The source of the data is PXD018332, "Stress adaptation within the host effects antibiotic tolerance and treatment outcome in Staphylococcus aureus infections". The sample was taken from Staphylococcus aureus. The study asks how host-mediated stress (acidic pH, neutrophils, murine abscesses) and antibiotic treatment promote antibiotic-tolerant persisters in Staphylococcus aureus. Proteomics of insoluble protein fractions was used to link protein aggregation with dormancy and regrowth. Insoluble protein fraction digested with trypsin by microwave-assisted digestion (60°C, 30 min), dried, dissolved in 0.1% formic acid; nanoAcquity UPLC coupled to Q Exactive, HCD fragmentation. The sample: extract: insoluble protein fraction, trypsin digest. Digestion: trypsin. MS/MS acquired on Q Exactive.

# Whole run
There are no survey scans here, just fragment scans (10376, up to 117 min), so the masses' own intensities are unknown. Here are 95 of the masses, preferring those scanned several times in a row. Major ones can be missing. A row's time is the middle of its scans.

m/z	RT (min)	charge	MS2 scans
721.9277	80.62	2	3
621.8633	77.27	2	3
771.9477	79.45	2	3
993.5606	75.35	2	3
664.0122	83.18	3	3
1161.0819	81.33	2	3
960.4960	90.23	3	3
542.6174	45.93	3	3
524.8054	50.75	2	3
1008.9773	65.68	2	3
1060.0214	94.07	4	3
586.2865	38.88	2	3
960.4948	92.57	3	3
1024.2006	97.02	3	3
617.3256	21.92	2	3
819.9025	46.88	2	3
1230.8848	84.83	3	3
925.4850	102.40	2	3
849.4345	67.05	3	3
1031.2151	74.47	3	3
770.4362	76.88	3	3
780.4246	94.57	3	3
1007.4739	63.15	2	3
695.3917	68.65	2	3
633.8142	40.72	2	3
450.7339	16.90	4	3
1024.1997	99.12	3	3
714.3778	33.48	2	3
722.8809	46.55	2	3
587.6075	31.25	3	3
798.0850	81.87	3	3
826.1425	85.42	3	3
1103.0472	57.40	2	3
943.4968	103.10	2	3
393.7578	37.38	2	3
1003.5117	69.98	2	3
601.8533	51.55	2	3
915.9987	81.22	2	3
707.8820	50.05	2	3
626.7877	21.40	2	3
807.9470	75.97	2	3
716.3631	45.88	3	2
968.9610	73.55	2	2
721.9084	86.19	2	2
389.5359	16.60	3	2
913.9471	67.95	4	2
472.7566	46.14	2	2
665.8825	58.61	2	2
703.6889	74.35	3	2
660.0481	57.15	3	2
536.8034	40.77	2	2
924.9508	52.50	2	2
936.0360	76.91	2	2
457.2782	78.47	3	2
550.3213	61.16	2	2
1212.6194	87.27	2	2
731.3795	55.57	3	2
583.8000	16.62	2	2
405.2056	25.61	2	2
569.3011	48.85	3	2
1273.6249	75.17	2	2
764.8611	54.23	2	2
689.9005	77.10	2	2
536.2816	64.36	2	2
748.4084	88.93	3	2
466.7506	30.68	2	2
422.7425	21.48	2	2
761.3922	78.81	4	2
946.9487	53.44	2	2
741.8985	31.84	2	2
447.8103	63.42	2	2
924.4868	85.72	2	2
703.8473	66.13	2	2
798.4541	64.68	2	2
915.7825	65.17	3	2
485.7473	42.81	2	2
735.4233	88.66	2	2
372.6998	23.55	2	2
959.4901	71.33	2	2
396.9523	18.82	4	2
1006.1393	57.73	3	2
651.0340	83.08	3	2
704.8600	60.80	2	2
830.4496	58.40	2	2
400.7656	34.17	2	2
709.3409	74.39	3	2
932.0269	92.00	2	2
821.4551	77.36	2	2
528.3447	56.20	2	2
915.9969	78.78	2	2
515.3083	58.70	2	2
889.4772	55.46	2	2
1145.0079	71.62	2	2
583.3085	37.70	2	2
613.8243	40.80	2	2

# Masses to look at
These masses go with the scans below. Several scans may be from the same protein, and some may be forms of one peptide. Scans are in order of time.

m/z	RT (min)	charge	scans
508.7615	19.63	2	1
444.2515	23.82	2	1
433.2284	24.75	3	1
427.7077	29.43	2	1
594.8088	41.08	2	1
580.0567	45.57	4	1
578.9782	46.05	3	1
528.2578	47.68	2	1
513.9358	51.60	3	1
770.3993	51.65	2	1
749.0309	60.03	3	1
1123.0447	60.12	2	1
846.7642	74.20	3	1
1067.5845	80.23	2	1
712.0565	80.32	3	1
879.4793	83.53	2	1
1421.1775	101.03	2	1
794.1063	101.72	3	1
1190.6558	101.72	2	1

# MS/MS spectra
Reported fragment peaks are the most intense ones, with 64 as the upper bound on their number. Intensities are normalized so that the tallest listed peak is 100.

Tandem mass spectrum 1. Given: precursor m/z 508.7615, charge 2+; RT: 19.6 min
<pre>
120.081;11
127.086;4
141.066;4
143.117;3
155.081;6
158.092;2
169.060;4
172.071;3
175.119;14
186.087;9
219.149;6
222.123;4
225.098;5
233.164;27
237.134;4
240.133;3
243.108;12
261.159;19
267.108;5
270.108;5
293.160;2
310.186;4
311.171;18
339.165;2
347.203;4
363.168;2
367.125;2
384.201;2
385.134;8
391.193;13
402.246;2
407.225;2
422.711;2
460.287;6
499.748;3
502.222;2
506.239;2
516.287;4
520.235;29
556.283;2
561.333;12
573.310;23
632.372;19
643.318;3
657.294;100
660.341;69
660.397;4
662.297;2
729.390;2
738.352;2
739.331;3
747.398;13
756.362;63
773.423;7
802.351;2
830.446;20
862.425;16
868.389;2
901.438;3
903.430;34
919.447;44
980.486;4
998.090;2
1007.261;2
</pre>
What each peak is: {"175.119": "y1", "391.193": "y3", "520.235": "y4", "657.294": "y5", "756.362": "y6", "903.430": "y7", "261.159": "b2", "158.092": "y1-NH3", "502.222": "y4-H2O", "738.352": "y6-H2O", "739.331": "y6-NH3", "233.164": "a2", "237.134": "int. VH", "267.108": "int. HE", "384.201": "int. FVH", "120.081": "imm F"}
Candidates, best first:
* IFVHESER (99%)

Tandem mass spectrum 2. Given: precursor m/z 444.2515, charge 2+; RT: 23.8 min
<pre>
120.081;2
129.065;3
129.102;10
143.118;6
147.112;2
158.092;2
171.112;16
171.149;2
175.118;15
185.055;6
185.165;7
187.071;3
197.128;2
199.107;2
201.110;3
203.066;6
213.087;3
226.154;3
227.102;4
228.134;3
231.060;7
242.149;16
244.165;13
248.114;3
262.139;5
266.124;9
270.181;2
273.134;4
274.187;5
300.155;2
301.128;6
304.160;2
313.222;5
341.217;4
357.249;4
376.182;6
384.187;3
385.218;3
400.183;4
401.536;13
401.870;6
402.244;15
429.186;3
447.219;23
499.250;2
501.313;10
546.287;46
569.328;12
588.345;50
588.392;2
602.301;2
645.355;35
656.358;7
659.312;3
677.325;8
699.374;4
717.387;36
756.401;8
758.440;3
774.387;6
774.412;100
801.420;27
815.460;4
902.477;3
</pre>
What each peak is: {"175.118": "y1", "274.187": "y2", "402.244": "y3", "501.313": "y4", "588.345": "y5", "717.387": "y6", "774.412": "y7", "171.112": "b2", "300.155": "b3", "158.092": "y1-NH3", "385.218": "y3-NH3", "699.374": "y6-H2O", "756.401": "y7-H2O", "143.118": "a2", "187.071": "int. GE", "228.134": "int. VQ"}
Candidates, best first:
* LGESVQVR (99%)

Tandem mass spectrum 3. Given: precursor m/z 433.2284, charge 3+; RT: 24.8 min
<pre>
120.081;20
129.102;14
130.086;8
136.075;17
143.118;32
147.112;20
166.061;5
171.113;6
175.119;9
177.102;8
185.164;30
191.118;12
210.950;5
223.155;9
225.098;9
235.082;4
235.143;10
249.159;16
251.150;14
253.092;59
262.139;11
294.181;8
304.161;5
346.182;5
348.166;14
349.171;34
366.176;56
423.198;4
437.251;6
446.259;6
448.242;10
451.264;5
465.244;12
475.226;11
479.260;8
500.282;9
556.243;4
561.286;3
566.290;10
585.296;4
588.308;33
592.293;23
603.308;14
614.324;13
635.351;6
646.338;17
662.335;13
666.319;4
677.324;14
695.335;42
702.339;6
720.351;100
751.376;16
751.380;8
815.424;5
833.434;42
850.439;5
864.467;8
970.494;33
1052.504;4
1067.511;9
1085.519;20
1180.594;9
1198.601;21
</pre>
What each peak is: {"147.112": "y1", "262.139": "y2", "349.171": "y3", "448.242": "y4", "592.293": "y6", "720.351": "y8", "833.434": "y9", "970.494": "y10", "1085.519": "y11", "1198.601": "y12", "465.244": "b4", "635.351": "b6", "850.439": "b9", "129.102": "y1-H2O", "130.086": "y1-NH3", "702.339": "y8-H2O", "815.424": "y9-H2O", "1067.511": "y11-H2O", "1180.594": "y12-H2O", "185.164": "a2", "437.251": "a4", "143.118": "int. IG-CO", "171.113": "int. IG", "223.155": "int. HI-CO", "225.098": "int. DH-CO", "251.150": "int. HI", "253.092": "int. DH", "366.176": "int. IDH", "423.198": "int. DHIG", "479.260": "int. IDHI"}
Candidates, best first:
* VIDHIGAGSVSDK (99%)

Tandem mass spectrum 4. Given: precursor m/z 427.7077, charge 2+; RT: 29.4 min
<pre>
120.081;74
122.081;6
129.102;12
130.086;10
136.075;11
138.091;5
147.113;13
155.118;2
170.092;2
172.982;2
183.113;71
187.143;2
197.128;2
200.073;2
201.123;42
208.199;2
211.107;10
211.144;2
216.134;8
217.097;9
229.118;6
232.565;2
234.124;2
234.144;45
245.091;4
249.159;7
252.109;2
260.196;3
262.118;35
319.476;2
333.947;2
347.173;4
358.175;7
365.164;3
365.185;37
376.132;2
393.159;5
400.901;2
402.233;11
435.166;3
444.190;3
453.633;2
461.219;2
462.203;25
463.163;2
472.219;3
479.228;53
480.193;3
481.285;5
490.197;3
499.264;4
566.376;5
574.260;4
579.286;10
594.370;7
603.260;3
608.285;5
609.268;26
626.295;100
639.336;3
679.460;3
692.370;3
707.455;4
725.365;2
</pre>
What each peak is: {"147.113": "y1", "234.144": "y2", "365.185": "y3", "479.228": "y4", "626.295": "y5", "725.365": "y6", "229.118": "b2", "129.102": "y1-H2O", "130.086": "y1-NH3", "216.134": "y2-H2O", "347.173": "y3-H2O", "461.219": "y4-H2O", "462.203": "y4-NH3", "608.285": "y5-H2O", "609.268": "y5-NH3", "211.107": "b2-H2O", "358.175": "b3-H2O", "472.219": "b4-H2O", "603.260": "b5-H2O", "201.123": "a2", "234.124": "int. FN-CO", "262.118": "int. FN", "393.159": "int. FNM", "480.193": "int. FNMS", "120.081": "imm F"}
Candidates, best first:
* EVFNMSK (99%)

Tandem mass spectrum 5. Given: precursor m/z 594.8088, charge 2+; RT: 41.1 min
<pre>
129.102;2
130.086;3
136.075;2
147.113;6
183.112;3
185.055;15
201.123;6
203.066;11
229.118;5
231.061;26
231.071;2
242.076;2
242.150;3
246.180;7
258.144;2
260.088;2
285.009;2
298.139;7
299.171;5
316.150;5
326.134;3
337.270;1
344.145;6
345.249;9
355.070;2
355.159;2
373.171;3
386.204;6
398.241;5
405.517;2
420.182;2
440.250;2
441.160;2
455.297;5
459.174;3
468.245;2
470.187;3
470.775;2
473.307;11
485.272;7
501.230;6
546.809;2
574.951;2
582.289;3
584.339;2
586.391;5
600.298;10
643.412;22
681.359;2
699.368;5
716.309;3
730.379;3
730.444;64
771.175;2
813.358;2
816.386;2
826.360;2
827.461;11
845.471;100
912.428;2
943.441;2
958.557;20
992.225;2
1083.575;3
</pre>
What each peak is: {"147.113": "y1", "246.180": "y2", "345.249": "y3", "473.307": "y4", "586.391": "y5", "643.412": "y6", "730.444": "y7", "845.471": "y8", "958.557": "y9", "231.061": "b2", "344.145": "b3", "459.174": "b4", "716.309": "b7", "943.441": "b9", "129.102": "y1-H2O", "130.086": "y1-NH3", "455.297": "y4-H2O", "827.461": "y8-H2O", "470.775": "y9-H2O^2", "326.134": "b3-H2O", "441.160": "b4-H2O", "826.360": "b8-H2O", "203.066": "a2", "316.150": "a3", "201.123": "int. DL-CO", "229.118": "int. DL", "242.076": "int. DSG-H2O", "242.150": "int. IQ", "258.144": "int. SGI", "260.088": "int. DSG", "299.171": "int. GIQ", "373.171": "int. LDSG", "386.204": "int. SGIQ", "398.241": "int. GIQV"}
Candidates, best first:
* DDLDSGIQVVK (99%)

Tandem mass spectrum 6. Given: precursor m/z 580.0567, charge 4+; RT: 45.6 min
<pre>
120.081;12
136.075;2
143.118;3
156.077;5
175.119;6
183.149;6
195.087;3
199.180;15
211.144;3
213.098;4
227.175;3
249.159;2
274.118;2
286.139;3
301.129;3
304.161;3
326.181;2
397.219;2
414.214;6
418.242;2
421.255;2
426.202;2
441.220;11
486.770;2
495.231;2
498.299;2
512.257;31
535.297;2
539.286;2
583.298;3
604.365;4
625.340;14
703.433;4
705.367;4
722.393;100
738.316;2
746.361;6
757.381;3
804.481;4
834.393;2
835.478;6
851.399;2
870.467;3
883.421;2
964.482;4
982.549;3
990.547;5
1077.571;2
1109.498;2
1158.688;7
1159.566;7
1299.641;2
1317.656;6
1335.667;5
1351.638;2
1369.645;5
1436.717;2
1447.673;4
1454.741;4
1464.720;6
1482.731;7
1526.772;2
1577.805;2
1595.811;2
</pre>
What each peak is: {"175.119": "y1", "304.161": "y2", "441.220": "y3", "512.257": "y4", "625.340": "y5", "722.393": "y6", "835.478": "y7", "418.242": "y7^2", "982.549": "y8", "227.175": "b2", "421.255": "b4", "535.297": "b5", "964.482": "b9", "1077.571": "b10", "539.286": "b10^2", "1335.667": "b13", "1482.731": "b14", "1595.811": "b15", "495.231": "y4-NH3", "705.367": "y6-NH3", "1317.656": "b13-H2O", "1464.720": "b14-H2O", "1577.805": "b15-H2O", "199.180": "a2", "1454.741": "a14", "183.149": "int. LP-CO", "195.087": "int. GH", "211.144": "int. LP", "120.081": "imm F"}
Candidates, best first:
* IIGHNDKGELNGSFLPLAHER (99%)

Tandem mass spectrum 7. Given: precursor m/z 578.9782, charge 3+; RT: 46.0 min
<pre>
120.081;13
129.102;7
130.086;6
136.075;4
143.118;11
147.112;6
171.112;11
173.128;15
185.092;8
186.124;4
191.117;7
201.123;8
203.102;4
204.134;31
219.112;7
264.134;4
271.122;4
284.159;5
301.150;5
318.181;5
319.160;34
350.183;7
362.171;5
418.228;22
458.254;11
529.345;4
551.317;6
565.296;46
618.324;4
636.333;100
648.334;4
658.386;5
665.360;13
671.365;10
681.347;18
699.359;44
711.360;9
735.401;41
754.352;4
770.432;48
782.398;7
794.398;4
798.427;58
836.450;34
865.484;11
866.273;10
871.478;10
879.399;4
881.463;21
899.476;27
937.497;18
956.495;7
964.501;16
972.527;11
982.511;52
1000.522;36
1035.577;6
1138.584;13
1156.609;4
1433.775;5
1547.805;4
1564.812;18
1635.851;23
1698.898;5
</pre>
What each peak is: {"147.112": "y1", "204.134": "y2", "319.160": "y3", "418.228": "y4", "565.296": "y5", "636.333": "y6", "735.401": "y7", "836.450": "y8", "937.497": "y9", "1433.775": "y14", "1564.812": "y15", "1635.851": "y16", "171.112": "b2", "458.254": "b4", "699.359": "b7", "350.183": "b7^2", "798.427": "b8", "899.476": "b9", "1000.522": "b10", "129.102": "y1-H2O", "130.086": "y1-NH3", "186.124": "y2-H2O", "301.150": "y3-H2O", "618.324": "y6-H2O", "681.347": "b7-H2O", "881.463": "b9-H2O", "982.511": "b10-H2O", "143.118": "a2", "671.365": "a7", "770.432": "a8", "871.478": "a9", "972.527": "a10", "173.128": "int. VT-CO", "185.092": "int. TT-H2O", "191.117": "int. AF-CO", "201.123": "int. VT", "203.102": "int. TT", "219.112": "int. AF", "318.181": "int. VAF", "362.171": "int. FVD", "120.081": "imm F"}
Candidates, best first:
* VAMRPGSVTTVAFVDGK (99%)

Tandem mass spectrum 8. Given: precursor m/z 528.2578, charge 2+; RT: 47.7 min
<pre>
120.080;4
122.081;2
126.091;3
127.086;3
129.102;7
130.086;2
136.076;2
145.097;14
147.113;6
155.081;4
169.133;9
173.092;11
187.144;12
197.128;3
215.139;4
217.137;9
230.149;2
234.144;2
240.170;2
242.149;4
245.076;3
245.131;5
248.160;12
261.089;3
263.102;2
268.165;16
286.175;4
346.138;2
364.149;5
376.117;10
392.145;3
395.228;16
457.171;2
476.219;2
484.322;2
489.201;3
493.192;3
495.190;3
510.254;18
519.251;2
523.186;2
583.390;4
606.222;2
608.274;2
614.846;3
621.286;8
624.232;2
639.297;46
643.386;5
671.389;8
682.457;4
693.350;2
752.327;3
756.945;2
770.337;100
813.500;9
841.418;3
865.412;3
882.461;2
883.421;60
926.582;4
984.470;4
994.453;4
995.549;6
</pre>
What each peak is: {"147.113": "y1", "248.160": "y2", "395.228": "y3", "510.254": "y4", "639.297": "y5", "770.337": "y6", "883.421": "y7", "984.470": "y8", "173.092": "b2", "286.175": "b3", "129.102": "y1-H2O", "130.086": "y1-NH3", "230.149": "y2-H2O", "621.286": "y5-H2O", "752.327": "y6-H2O", "865.412": "y7-H2O", "155.081": "b2-H2O", "268.165": "b3-H2O", "145.097": "a2", "519.251": "precursor-H2O^2", "187.144": "int. TL-CO", "197.128": "int. TL-H2O", "215.139": "int. TL", "217.137": "int. LM-CO", "245.076": "int. ED", "245.131": "int. LM", "261.089": "int. ME", "263.102": "int. DF", "346.138": "int. DFT-H2O", "364.149": "int. DFT", "376.117": "int. MED", "392.145": "int. EDF", "489.201": "int. LMED", "493.192": "int. EDFT", "523.186": "int. MEDF", "120.080": "imm F"}
Candidates, best first:
* ATLMEDFTK (99%)

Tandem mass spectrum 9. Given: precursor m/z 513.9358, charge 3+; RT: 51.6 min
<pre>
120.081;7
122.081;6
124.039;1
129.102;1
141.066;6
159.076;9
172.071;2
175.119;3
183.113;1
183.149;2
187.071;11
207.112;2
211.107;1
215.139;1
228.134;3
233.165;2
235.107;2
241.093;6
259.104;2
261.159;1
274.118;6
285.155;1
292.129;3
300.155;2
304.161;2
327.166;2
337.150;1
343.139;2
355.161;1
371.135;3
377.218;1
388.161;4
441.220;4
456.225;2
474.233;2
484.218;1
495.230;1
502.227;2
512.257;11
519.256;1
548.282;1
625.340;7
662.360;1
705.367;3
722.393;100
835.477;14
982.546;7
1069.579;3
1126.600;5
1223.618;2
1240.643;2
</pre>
Relative to scan 6, the neutral mass is about 777.41 Da lighter. Shared peaks include scan 6's y1, y2, y3, y4, y5, y6, y7 and y8. Shifted by that mass: that scan's b9 to 187.071 (b2 here), b10 to 300.155 (b3 here).
What each peak is: {"175.119": "y1", "304.161": "y2", "441.220": "y3", "512.257": "y4", "625.340": "y5", "722.393": "y6", "835.477": "y7", "982.546": "y8", "1069.579": "y9", "1126.600": "y10", "1240.643": "y11", "187.071": "b2", "300.155": "b3", "495.230": "y4-NH3", "705.367": "y6-NH3", "1223.618": "y11-NH3", "159.076": "a2", "172.071": "int. NG", "207.112": "int. SF-CO", "228.134": "int. LN", "233.165": "int. FL-CO", "235.107": "int. SF", "241.093": "int. NGS-H2O", "259.104": "int. NGS", "261.159": "int. FL", "274.118": "int. GSF-H2O", "285.155": "int. LNG", "292.129": "int. GSF", "548.282": "int. PLAHE", "120.081": "imm F"}
Candidates, best first:
* GELNGSFLPLAHER (99%)

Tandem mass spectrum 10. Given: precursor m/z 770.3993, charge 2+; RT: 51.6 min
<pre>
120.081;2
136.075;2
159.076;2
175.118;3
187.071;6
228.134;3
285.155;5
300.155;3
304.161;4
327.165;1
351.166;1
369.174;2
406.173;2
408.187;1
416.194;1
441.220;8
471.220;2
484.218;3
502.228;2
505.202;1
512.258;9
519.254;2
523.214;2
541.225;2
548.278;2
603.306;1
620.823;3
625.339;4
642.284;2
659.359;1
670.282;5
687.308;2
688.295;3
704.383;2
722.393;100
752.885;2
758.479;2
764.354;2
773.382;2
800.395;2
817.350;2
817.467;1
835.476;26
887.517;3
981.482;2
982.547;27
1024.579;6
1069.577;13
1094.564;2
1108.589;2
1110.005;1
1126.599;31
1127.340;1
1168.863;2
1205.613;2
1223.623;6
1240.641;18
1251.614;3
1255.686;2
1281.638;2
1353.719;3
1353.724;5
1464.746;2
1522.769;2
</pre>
The same neutral mass as scan 9, at another charge and at about the same time. The peaks in common include that scan's y4, y5, y6, y7, y8, y9, y10 and y11.
What each peak is: {"175.118": "y1", "304.161": "y2", "441.220": "y3", "512.258": "y4", "625.339": "y5", "722.393": "y6", "835.476": "y7", "982.547": "y8", "1069.577": "y9", "1126.599": "y10", "1240.641": "y11", "620.823": "y11^2", "1353.724": "y12", "187.071": "b2", "300.155": "b3", "471.220": "b5", "704.383": "y6-H2O", "817.467": "y7-H2O", "1108.589": "y10-H2O", "1223.623": "y11-NH3", "1464.746": "y13-H2O", "541.225": "b6-NH3", "687.308": "b7-H2O", "688.295": "b7-NH3", "800.395": "b8-H2O", "159.076": "a2", "228.134": "int. LN", "285.155": "int. LNG", "406.173": "int. NGSF", "548.278": "int. PLAHE", "120.081": "imm F"}
Candidates, best first:
* GELNGSFLPLAHER (99%)

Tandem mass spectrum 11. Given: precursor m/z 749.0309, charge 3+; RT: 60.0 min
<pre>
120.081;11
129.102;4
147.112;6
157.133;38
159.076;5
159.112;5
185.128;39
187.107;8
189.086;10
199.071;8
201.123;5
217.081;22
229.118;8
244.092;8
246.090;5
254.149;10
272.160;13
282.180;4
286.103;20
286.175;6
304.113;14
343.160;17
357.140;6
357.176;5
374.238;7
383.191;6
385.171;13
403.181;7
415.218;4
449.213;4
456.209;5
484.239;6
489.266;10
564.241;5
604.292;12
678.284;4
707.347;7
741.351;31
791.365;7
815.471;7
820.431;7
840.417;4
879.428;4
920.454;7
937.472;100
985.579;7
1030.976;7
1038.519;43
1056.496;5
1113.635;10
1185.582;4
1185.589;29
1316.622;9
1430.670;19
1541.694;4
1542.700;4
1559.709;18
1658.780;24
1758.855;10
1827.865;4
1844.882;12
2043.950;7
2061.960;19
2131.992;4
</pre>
What each peak is: {"147.112": "y1", "374.238": "y3", "489.266": "y4", "604.292": "y5", "741.351": "y6", "840.417": "y7", "937.472": "y8", "1038.519": "y9", "1185.589": "y10", "1316.622": "y11", "1430.670": "y12", "1559.709": "y13", "1658.780": "y14", "879.428": "y15^2", "1844.882": "y16", "1030.976": "y18^2", "2131.992": "y19", "185.128": "b2", "272.160": "b3", "129.102": "y1-H2O", "1541.694": "y13-H2O", "1827.865": "y16-NH3", "254.149": "b3-H2O", "383.191": "b4-H2O", "157.133": "a2", "159.076": "int. AS", "159.112": "int. SV-CO", "187.107": "int. SV", "189.086": "int. SE-CO", "199.071": "int. SE-H2O", "201.123": "int. VE-CO", "217.081": "int. SE", "229.118": "int. VE", "244.092": "int. EN", "246.090": "int. NM", "286.103": "int. SES-H2O", "286.175": "int. SVV", "304.113": "int. SES", "343.160": "int. VEN", "403.181": "int. SESV", "415.218": "int. ESVV", "449.213": "int. PVHD", "564.241": "int. PVHDD", "678.284": "int. PVHDDN", "120.081": "imm F", "1542.700": "y13-H2O isotope"}
Candidates, best first:
* LASESVVENMFTPVHDDNLK (99%)

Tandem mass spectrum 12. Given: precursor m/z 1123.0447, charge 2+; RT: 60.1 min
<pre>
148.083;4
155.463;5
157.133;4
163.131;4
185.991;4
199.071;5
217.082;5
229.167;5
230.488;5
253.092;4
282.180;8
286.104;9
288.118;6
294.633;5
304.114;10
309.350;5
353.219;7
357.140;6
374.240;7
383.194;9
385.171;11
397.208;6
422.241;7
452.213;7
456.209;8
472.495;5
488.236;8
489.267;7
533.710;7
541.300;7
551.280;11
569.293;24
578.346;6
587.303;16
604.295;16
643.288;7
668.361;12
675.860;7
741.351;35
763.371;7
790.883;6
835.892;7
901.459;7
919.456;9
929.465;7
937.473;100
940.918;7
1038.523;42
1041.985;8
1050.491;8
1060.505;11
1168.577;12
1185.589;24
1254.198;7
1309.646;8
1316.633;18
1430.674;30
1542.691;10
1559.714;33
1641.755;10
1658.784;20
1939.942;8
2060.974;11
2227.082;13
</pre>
The same neutral mass as scan 11, in a different charge state and at about the same time. Shared peaks include that scan's y6, y8, y9, y10, y11, y12, y13 and y14.
What each peak is: {"374.240": "y3", "489.267": "y4", "604.295": "y5", "741.351": "y6", "937.473": "y8", "1038.523": "y9", "1185.589": "y10", "1316.633": "y11", "1430.674": "y12", "1559.714": "y13", "1658.784": "y14", "2060.974": "y18", "488.236": "b5", "587.303": "b6", "929.465": "b9", "1060.505": "b10", "919.456": "y8-H2O", "1542.691": "y13-NH3", "1641.755": "y14-NH3", "383.194": "b4-H2O", "569.293": "b6-H2O", "668.361": "b7-H2O", "157.133": "a2", "901.459": "a9", "199.071": "int. SE-H2O", "217.082": "int. SE", "253.092": "int. HD", "286.104": "int. SES-H2O", "288.118": "int. ASE", "304.114": "int. SES"}
Candidates, best first:
* LASESVVENMFTPVHDDNLK (99%)

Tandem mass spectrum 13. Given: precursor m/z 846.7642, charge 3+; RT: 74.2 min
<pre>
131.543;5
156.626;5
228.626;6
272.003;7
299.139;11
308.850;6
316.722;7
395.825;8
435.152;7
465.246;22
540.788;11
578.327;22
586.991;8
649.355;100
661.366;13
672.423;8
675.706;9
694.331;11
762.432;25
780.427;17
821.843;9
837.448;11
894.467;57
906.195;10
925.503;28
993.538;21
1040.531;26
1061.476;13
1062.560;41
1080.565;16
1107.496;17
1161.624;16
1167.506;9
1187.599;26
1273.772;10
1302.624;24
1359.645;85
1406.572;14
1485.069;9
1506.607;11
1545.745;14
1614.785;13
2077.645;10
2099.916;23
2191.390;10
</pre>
What each peak is: {"649.355": "y5", "762.432": "y6", "925.503": "y7", "1040.531": "y8", "1187.599": "y9", "1302.624": "y10", "1359.645": "y11", "1545.745": "y13", "465.246": "b4", "578.327": "b5", "780.427": "b7", "837.448": "b8", "894.467": "b9", "993.538": "b10", "1080.565": "b11", "540.788": "b11^2", "661.366": "b6-H2O", "1062.560": "b11-H2O", "1161.624": "b12-H2O", "435.152": "int. GDFD"}
Candidates, best first:
* HDIVITTGGVSVGDFDYLPEIYK (98%)

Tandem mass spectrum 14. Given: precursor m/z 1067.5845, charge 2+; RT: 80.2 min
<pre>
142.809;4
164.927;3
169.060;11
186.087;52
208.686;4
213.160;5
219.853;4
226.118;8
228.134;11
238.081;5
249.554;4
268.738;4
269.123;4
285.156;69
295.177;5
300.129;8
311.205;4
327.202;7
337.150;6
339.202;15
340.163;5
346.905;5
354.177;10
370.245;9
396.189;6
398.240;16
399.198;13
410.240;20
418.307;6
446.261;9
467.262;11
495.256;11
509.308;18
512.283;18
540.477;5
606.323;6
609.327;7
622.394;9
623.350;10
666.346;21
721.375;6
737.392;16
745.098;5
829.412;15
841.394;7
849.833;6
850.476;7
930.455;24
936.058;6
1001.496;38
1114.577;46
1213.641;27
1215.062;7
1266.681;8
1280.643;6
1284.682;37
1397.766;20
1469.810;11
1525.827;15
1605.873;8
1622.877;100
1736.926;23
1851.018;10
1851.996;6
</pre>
What each peak is: {"446.261": "y4", "829.412": "y7", "930.455": "y8", "1001.496": "y9", "1114.577": "y10", "1213.641": "y11", "1284.682": "y12", "1397.766": "y13", "1622.877": "y16", "1736.926": "y17", "186.087": "b2", "285.156": "b3", "398.240": "b4", "512.283": "b5", "737.392": "b8", "850.476": "b9", "1525.827": "b16", "1266.681": "y12-H2O", "169.060": "b2-NH3", "495.256": "b5-NH3", "370.245": "a4", "213.160": "int. VI", "226.118": "int. PGA", "228.134": "int. QV", "269.123": "int. NPG", "327.202": "int. VIN", "339.202": "int. PGAI", "340.163": "int. NPGA", "410.240": "int. PGAIA", "509.308": "int. PGAIAV"}
Candidates, best first:
* GQVINPGAIAVLATYGYAEVK (99%)

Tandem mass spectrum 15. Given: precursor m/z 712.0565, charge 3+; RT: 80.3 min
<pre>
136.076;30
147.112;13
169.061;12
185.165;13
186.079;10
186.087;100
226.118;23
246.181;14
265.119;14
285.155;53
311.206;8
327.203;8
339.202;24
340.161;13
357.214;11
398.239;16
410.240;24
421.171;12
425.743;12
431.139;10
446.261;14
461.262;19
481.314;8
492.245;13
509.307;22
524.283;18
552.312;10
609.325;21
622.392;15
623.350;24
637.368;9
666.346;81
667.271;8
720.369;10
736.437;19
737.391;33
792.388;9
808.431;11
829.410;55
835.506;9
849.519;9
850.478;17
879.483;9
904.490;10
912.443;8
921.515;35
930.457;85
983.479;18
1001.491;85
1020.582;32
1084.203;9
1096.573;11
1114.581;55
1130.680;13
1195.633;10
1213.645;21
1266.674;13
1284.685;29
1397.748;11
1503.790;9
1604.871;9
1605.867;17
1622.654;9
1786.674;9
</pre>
The same neutral mass as scan 14, in a different charge state and at about the same time. The peaks in common include that scan's b9, y4, y7, y8, y9, y10, y11 and y12.
What each peak is: {"147.112": "y1", "246.181": "y2", "446.261": "y4", "829.410": "y7", "930.457": "y8", "1001.491": "y9", "1114.581": "y10", "1213.645": "y11", "1284.685": "y12", "186.087": "b2", "285.155": "b3", "398.239": "b4", "737.391": "b8", "850.478": "b9", "921.515": "b10", "1020.582": "b11", "357.214": "y3-H2O", "912.443": "y8-H2O", "983.479": "y9-H2O", "492.245": "y9-H2O^2", "1096.573": "y10-H2O", "1195.633": "y11-H2O", "1266.674": "y12-H2O", "1604.871": "y16-H2O", "1605.867": "y16-NH3", "169.061": "b2-NH3", "720.369": "b8-NH3", "904.490": "b10-NH3", "226.118": "int. PGA", "265.119": "int. TY", "327.203": "int. VIN", "339.202": "int. PGAI", "340.161": "int. NPGA", "410.240": "int. PGAIA", "421.171": "int. GYAE", "509.307": "int. PGAIAV", "136.076": "imm Y"}
Candidates, best first:
* GQVINPGAIAVLATYGYAEVK (99%)

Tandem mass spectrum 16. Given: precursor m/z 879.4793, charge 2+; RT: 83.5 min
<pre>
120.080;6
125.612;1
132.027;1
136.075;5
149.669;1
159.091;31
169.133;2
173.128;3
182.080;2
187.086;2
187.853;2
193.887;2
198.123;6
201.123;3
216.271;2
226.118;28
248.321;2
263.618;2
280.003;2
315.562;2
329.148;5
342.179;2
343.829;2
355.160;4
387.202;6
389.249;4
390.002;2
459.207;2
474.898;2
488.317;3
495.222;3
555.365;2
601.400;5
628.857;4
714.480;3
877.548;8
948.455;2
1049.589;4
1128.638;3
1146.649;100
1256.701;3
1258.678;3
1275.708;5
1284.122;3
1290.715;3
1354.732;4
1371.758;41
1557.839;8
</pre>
What each peak is: {"389.249": "y3", "488.317": "y4", "601.400": "y5", "714.480": "y6", "877.548": "y7", "1049.589": "y9", "1146.649": "y10", "1371.758": "y12", "1557.839": "y13", "201.123": "b2", "387.202": "b3", "1128.638": "y10-H2O", "1256.701": "y11-H2O", "628.857": "y11-H2O^2", "1354.732": "y12-NH3", "173.128": "a2", "198.123": "int. PQ-CO", "226.118": "int. PQ", "495.222": "int. PQPGD", "136.075": "imm Y", "159.091": "imm W"}
Candidates, best first:
* SLWPQPGDYLLVTLR (99%)

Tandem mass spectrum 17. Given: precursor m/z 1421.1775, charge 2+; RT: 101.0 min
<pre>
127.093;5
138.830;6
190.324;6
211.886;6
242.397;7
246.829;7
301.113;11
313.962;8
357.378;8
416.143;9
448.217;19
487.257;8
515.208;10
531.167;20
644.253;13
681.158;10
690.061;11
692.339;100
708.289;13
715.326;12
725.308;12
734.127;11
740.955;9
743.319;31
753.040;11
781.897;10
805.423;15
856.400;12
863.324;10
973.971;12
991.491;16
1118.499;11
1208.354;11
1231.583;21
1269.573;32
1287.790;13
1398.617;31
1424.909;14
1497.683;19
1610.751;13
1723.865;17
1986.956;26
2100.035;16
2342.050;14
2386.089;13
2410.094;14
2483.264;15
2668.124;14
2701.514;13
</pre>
What each peak is: {"448.217": "y3", "692.339": "y5", "805.423": "y6", "991.491": "y8", "1269.573": "y10", "1398.617": "y11", "1497.683": "y12", "1610.751": "y13", "1723.865": "y14", "644.253": "b6", "743.319": "b7", "856.400": "b8", "1118.499": "b10", "1231.583": "b11", "725.308": "b7-H2O", "715.326": "a7", "301.113": "int. DGQ", "416.143": "int. DDGQ", "487.257": "int. ELPF"}
Candidates, best first:
* LDDDGQVIFDLLVEYDGELPFWDK (99%)

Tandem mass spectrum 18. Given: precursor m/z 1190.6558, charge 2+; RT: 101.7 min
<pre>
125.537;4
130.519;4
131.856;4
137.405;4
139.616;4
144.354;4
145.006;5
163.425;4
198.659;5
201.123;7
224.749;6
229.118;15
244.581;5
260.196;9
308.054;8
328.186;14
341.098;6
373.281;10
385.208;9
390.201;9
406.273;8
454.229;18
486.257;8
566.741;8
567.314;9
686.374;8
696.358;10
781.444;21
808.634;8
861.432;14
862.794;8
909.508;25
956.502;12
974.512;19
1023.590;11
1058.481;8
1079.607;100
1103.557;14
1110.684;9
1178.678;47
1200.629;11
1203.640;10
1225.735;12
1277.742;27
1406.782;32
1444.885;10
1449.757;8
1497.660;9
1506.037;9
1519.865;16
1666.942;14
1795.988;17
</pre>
What each peak is: {"260.196": "y2", "373.281": "y3", "781.444": "y7", "909.508": "y8", "1079.607": "y10", "1178.678": "y11", "1277.742": "y12", "1406.782": "y13", "1519.865": "y14", "1666.942": "y15", "1795.988": "y16", "229.118": "b2", "328.186": "b3", "385.208": "b4", "861.432": "b8", "974.512": "b9", "1103.557": "b10", "454.229": "b5-H2O", "567.314": "b6-H2O", "696.358": "b7-H2O", "956.502": "b9-H2O", "201.123": "a2", "390.201": "int. IEF"}
Candidates, best first:
* DIVGSIEFLEVVGLQGSTYLLK (99%)

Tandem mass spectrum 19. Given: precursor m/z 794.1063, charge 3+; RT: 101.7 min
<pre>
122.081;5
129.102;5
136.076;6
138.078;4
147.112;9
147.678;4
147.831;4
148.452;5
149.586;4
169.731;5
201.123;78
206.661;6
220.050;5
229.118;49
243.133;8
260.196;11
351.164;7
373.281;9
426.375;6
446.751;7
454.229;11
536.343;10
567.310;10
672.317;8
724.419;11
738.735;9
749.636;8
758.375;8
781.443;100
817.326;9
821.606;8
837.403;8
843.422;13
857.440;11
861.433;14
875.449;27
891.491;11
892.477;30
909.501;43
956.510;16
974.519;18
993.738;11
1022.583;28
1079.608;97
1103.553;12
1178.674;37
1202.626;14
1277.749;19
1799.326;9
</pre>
Same neutral mass as scan 18, in a different charge state and at about the same time. Shared peaks include that scan's b10, y2, y3, y7, y8, y10, y11 and y12.
What each peak is: {"147.112": "y1", "260.196": "y2", "373.281": "y3", "536.343": "y4", "724.419": "y6", "781.443": "y7", "909.501": "y8", "1022.583": "y9", "1079.608": "y10", "1178.674": "y11", "1277.749": "y12", "229.118": "b2", "861.433": "b8", "974.519": "b9", "1103.553": "b10", "1202.626": "b11", "129.102": "y1-H2O", "891.491": "y8-H2O", "892.477": "y8-NH3", "454.229": "b5-H2O", "567.310": "b6-H2O", "843.422": "b8-H2O", "956.510": "b9-H2O", "201.123": "a2", "243.133": "int. IE", "136.076": "imm Y"}
Candidates, best first:
* DIVGSIEFLEVVGLQGSTYLLK (99%)

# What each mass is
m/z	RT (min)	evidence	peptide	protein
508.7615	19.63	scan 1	IFVHESER	cvfB
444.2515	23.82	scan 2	LGESVQVR	cvfB
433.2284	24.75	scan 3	VIDHIGAGSVSDK	moeA
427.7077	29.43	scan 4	EVFNMSK	cvfB
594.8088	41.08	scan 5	DDLDSGIQVVK	moeA
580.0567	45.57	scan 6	IIGHNDKGELNGSFLPLAHER	cvfB
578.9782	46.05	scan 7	VAMRPGSVTTVAFVDGK	a variant or close relative of moeA
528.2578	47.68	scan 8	ATLMEDFTK	moeA
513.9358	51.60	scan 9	GELNGSFLPLAHER	cvfB
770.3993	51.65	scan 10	GELNGSFLPLAHER	cvfB
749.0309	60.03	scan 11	LASESVVENMFTPVHDDNLK	cvfB
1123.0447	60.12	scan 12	LASESVVENMFTPVHDDNLK	cvfB
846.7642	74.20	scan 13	HDIVITTGGVSVGDFDYLPEIYK	moeA
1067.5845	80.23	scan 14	GQVINPGAIAVLATYGYAEVK	moeA
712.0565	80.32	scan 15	GQVINPGAIAVLATYGYAEVK	moeA
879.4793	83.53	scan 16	SLWPQPGDYLLVTLR	a variant or close relative of cvfB
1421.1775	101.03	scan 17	LDDDGQVIFDLLVEYDGELPFWDK	cvfB
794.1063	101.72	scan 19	DIVGSIEFLEVVGLQGSTYLLK	cvfB
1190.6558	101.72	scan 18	DIVGSIEFLEVVGLQGSTYLLK	cvfB

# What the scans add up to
- Scans 1, 2, 4, 6, 9, 10, 11, 12, 16, 17, 18 and 19: 9 peptides of Conserved virulence factor B (cvfB, Q99U93) or of its close relatives.
- Scans 3, 5, 7, 8, 13, 14 and 15: 6 peptides of Molybdopterin molybdenumtransferase (moeA, P65407) or of its close relatives.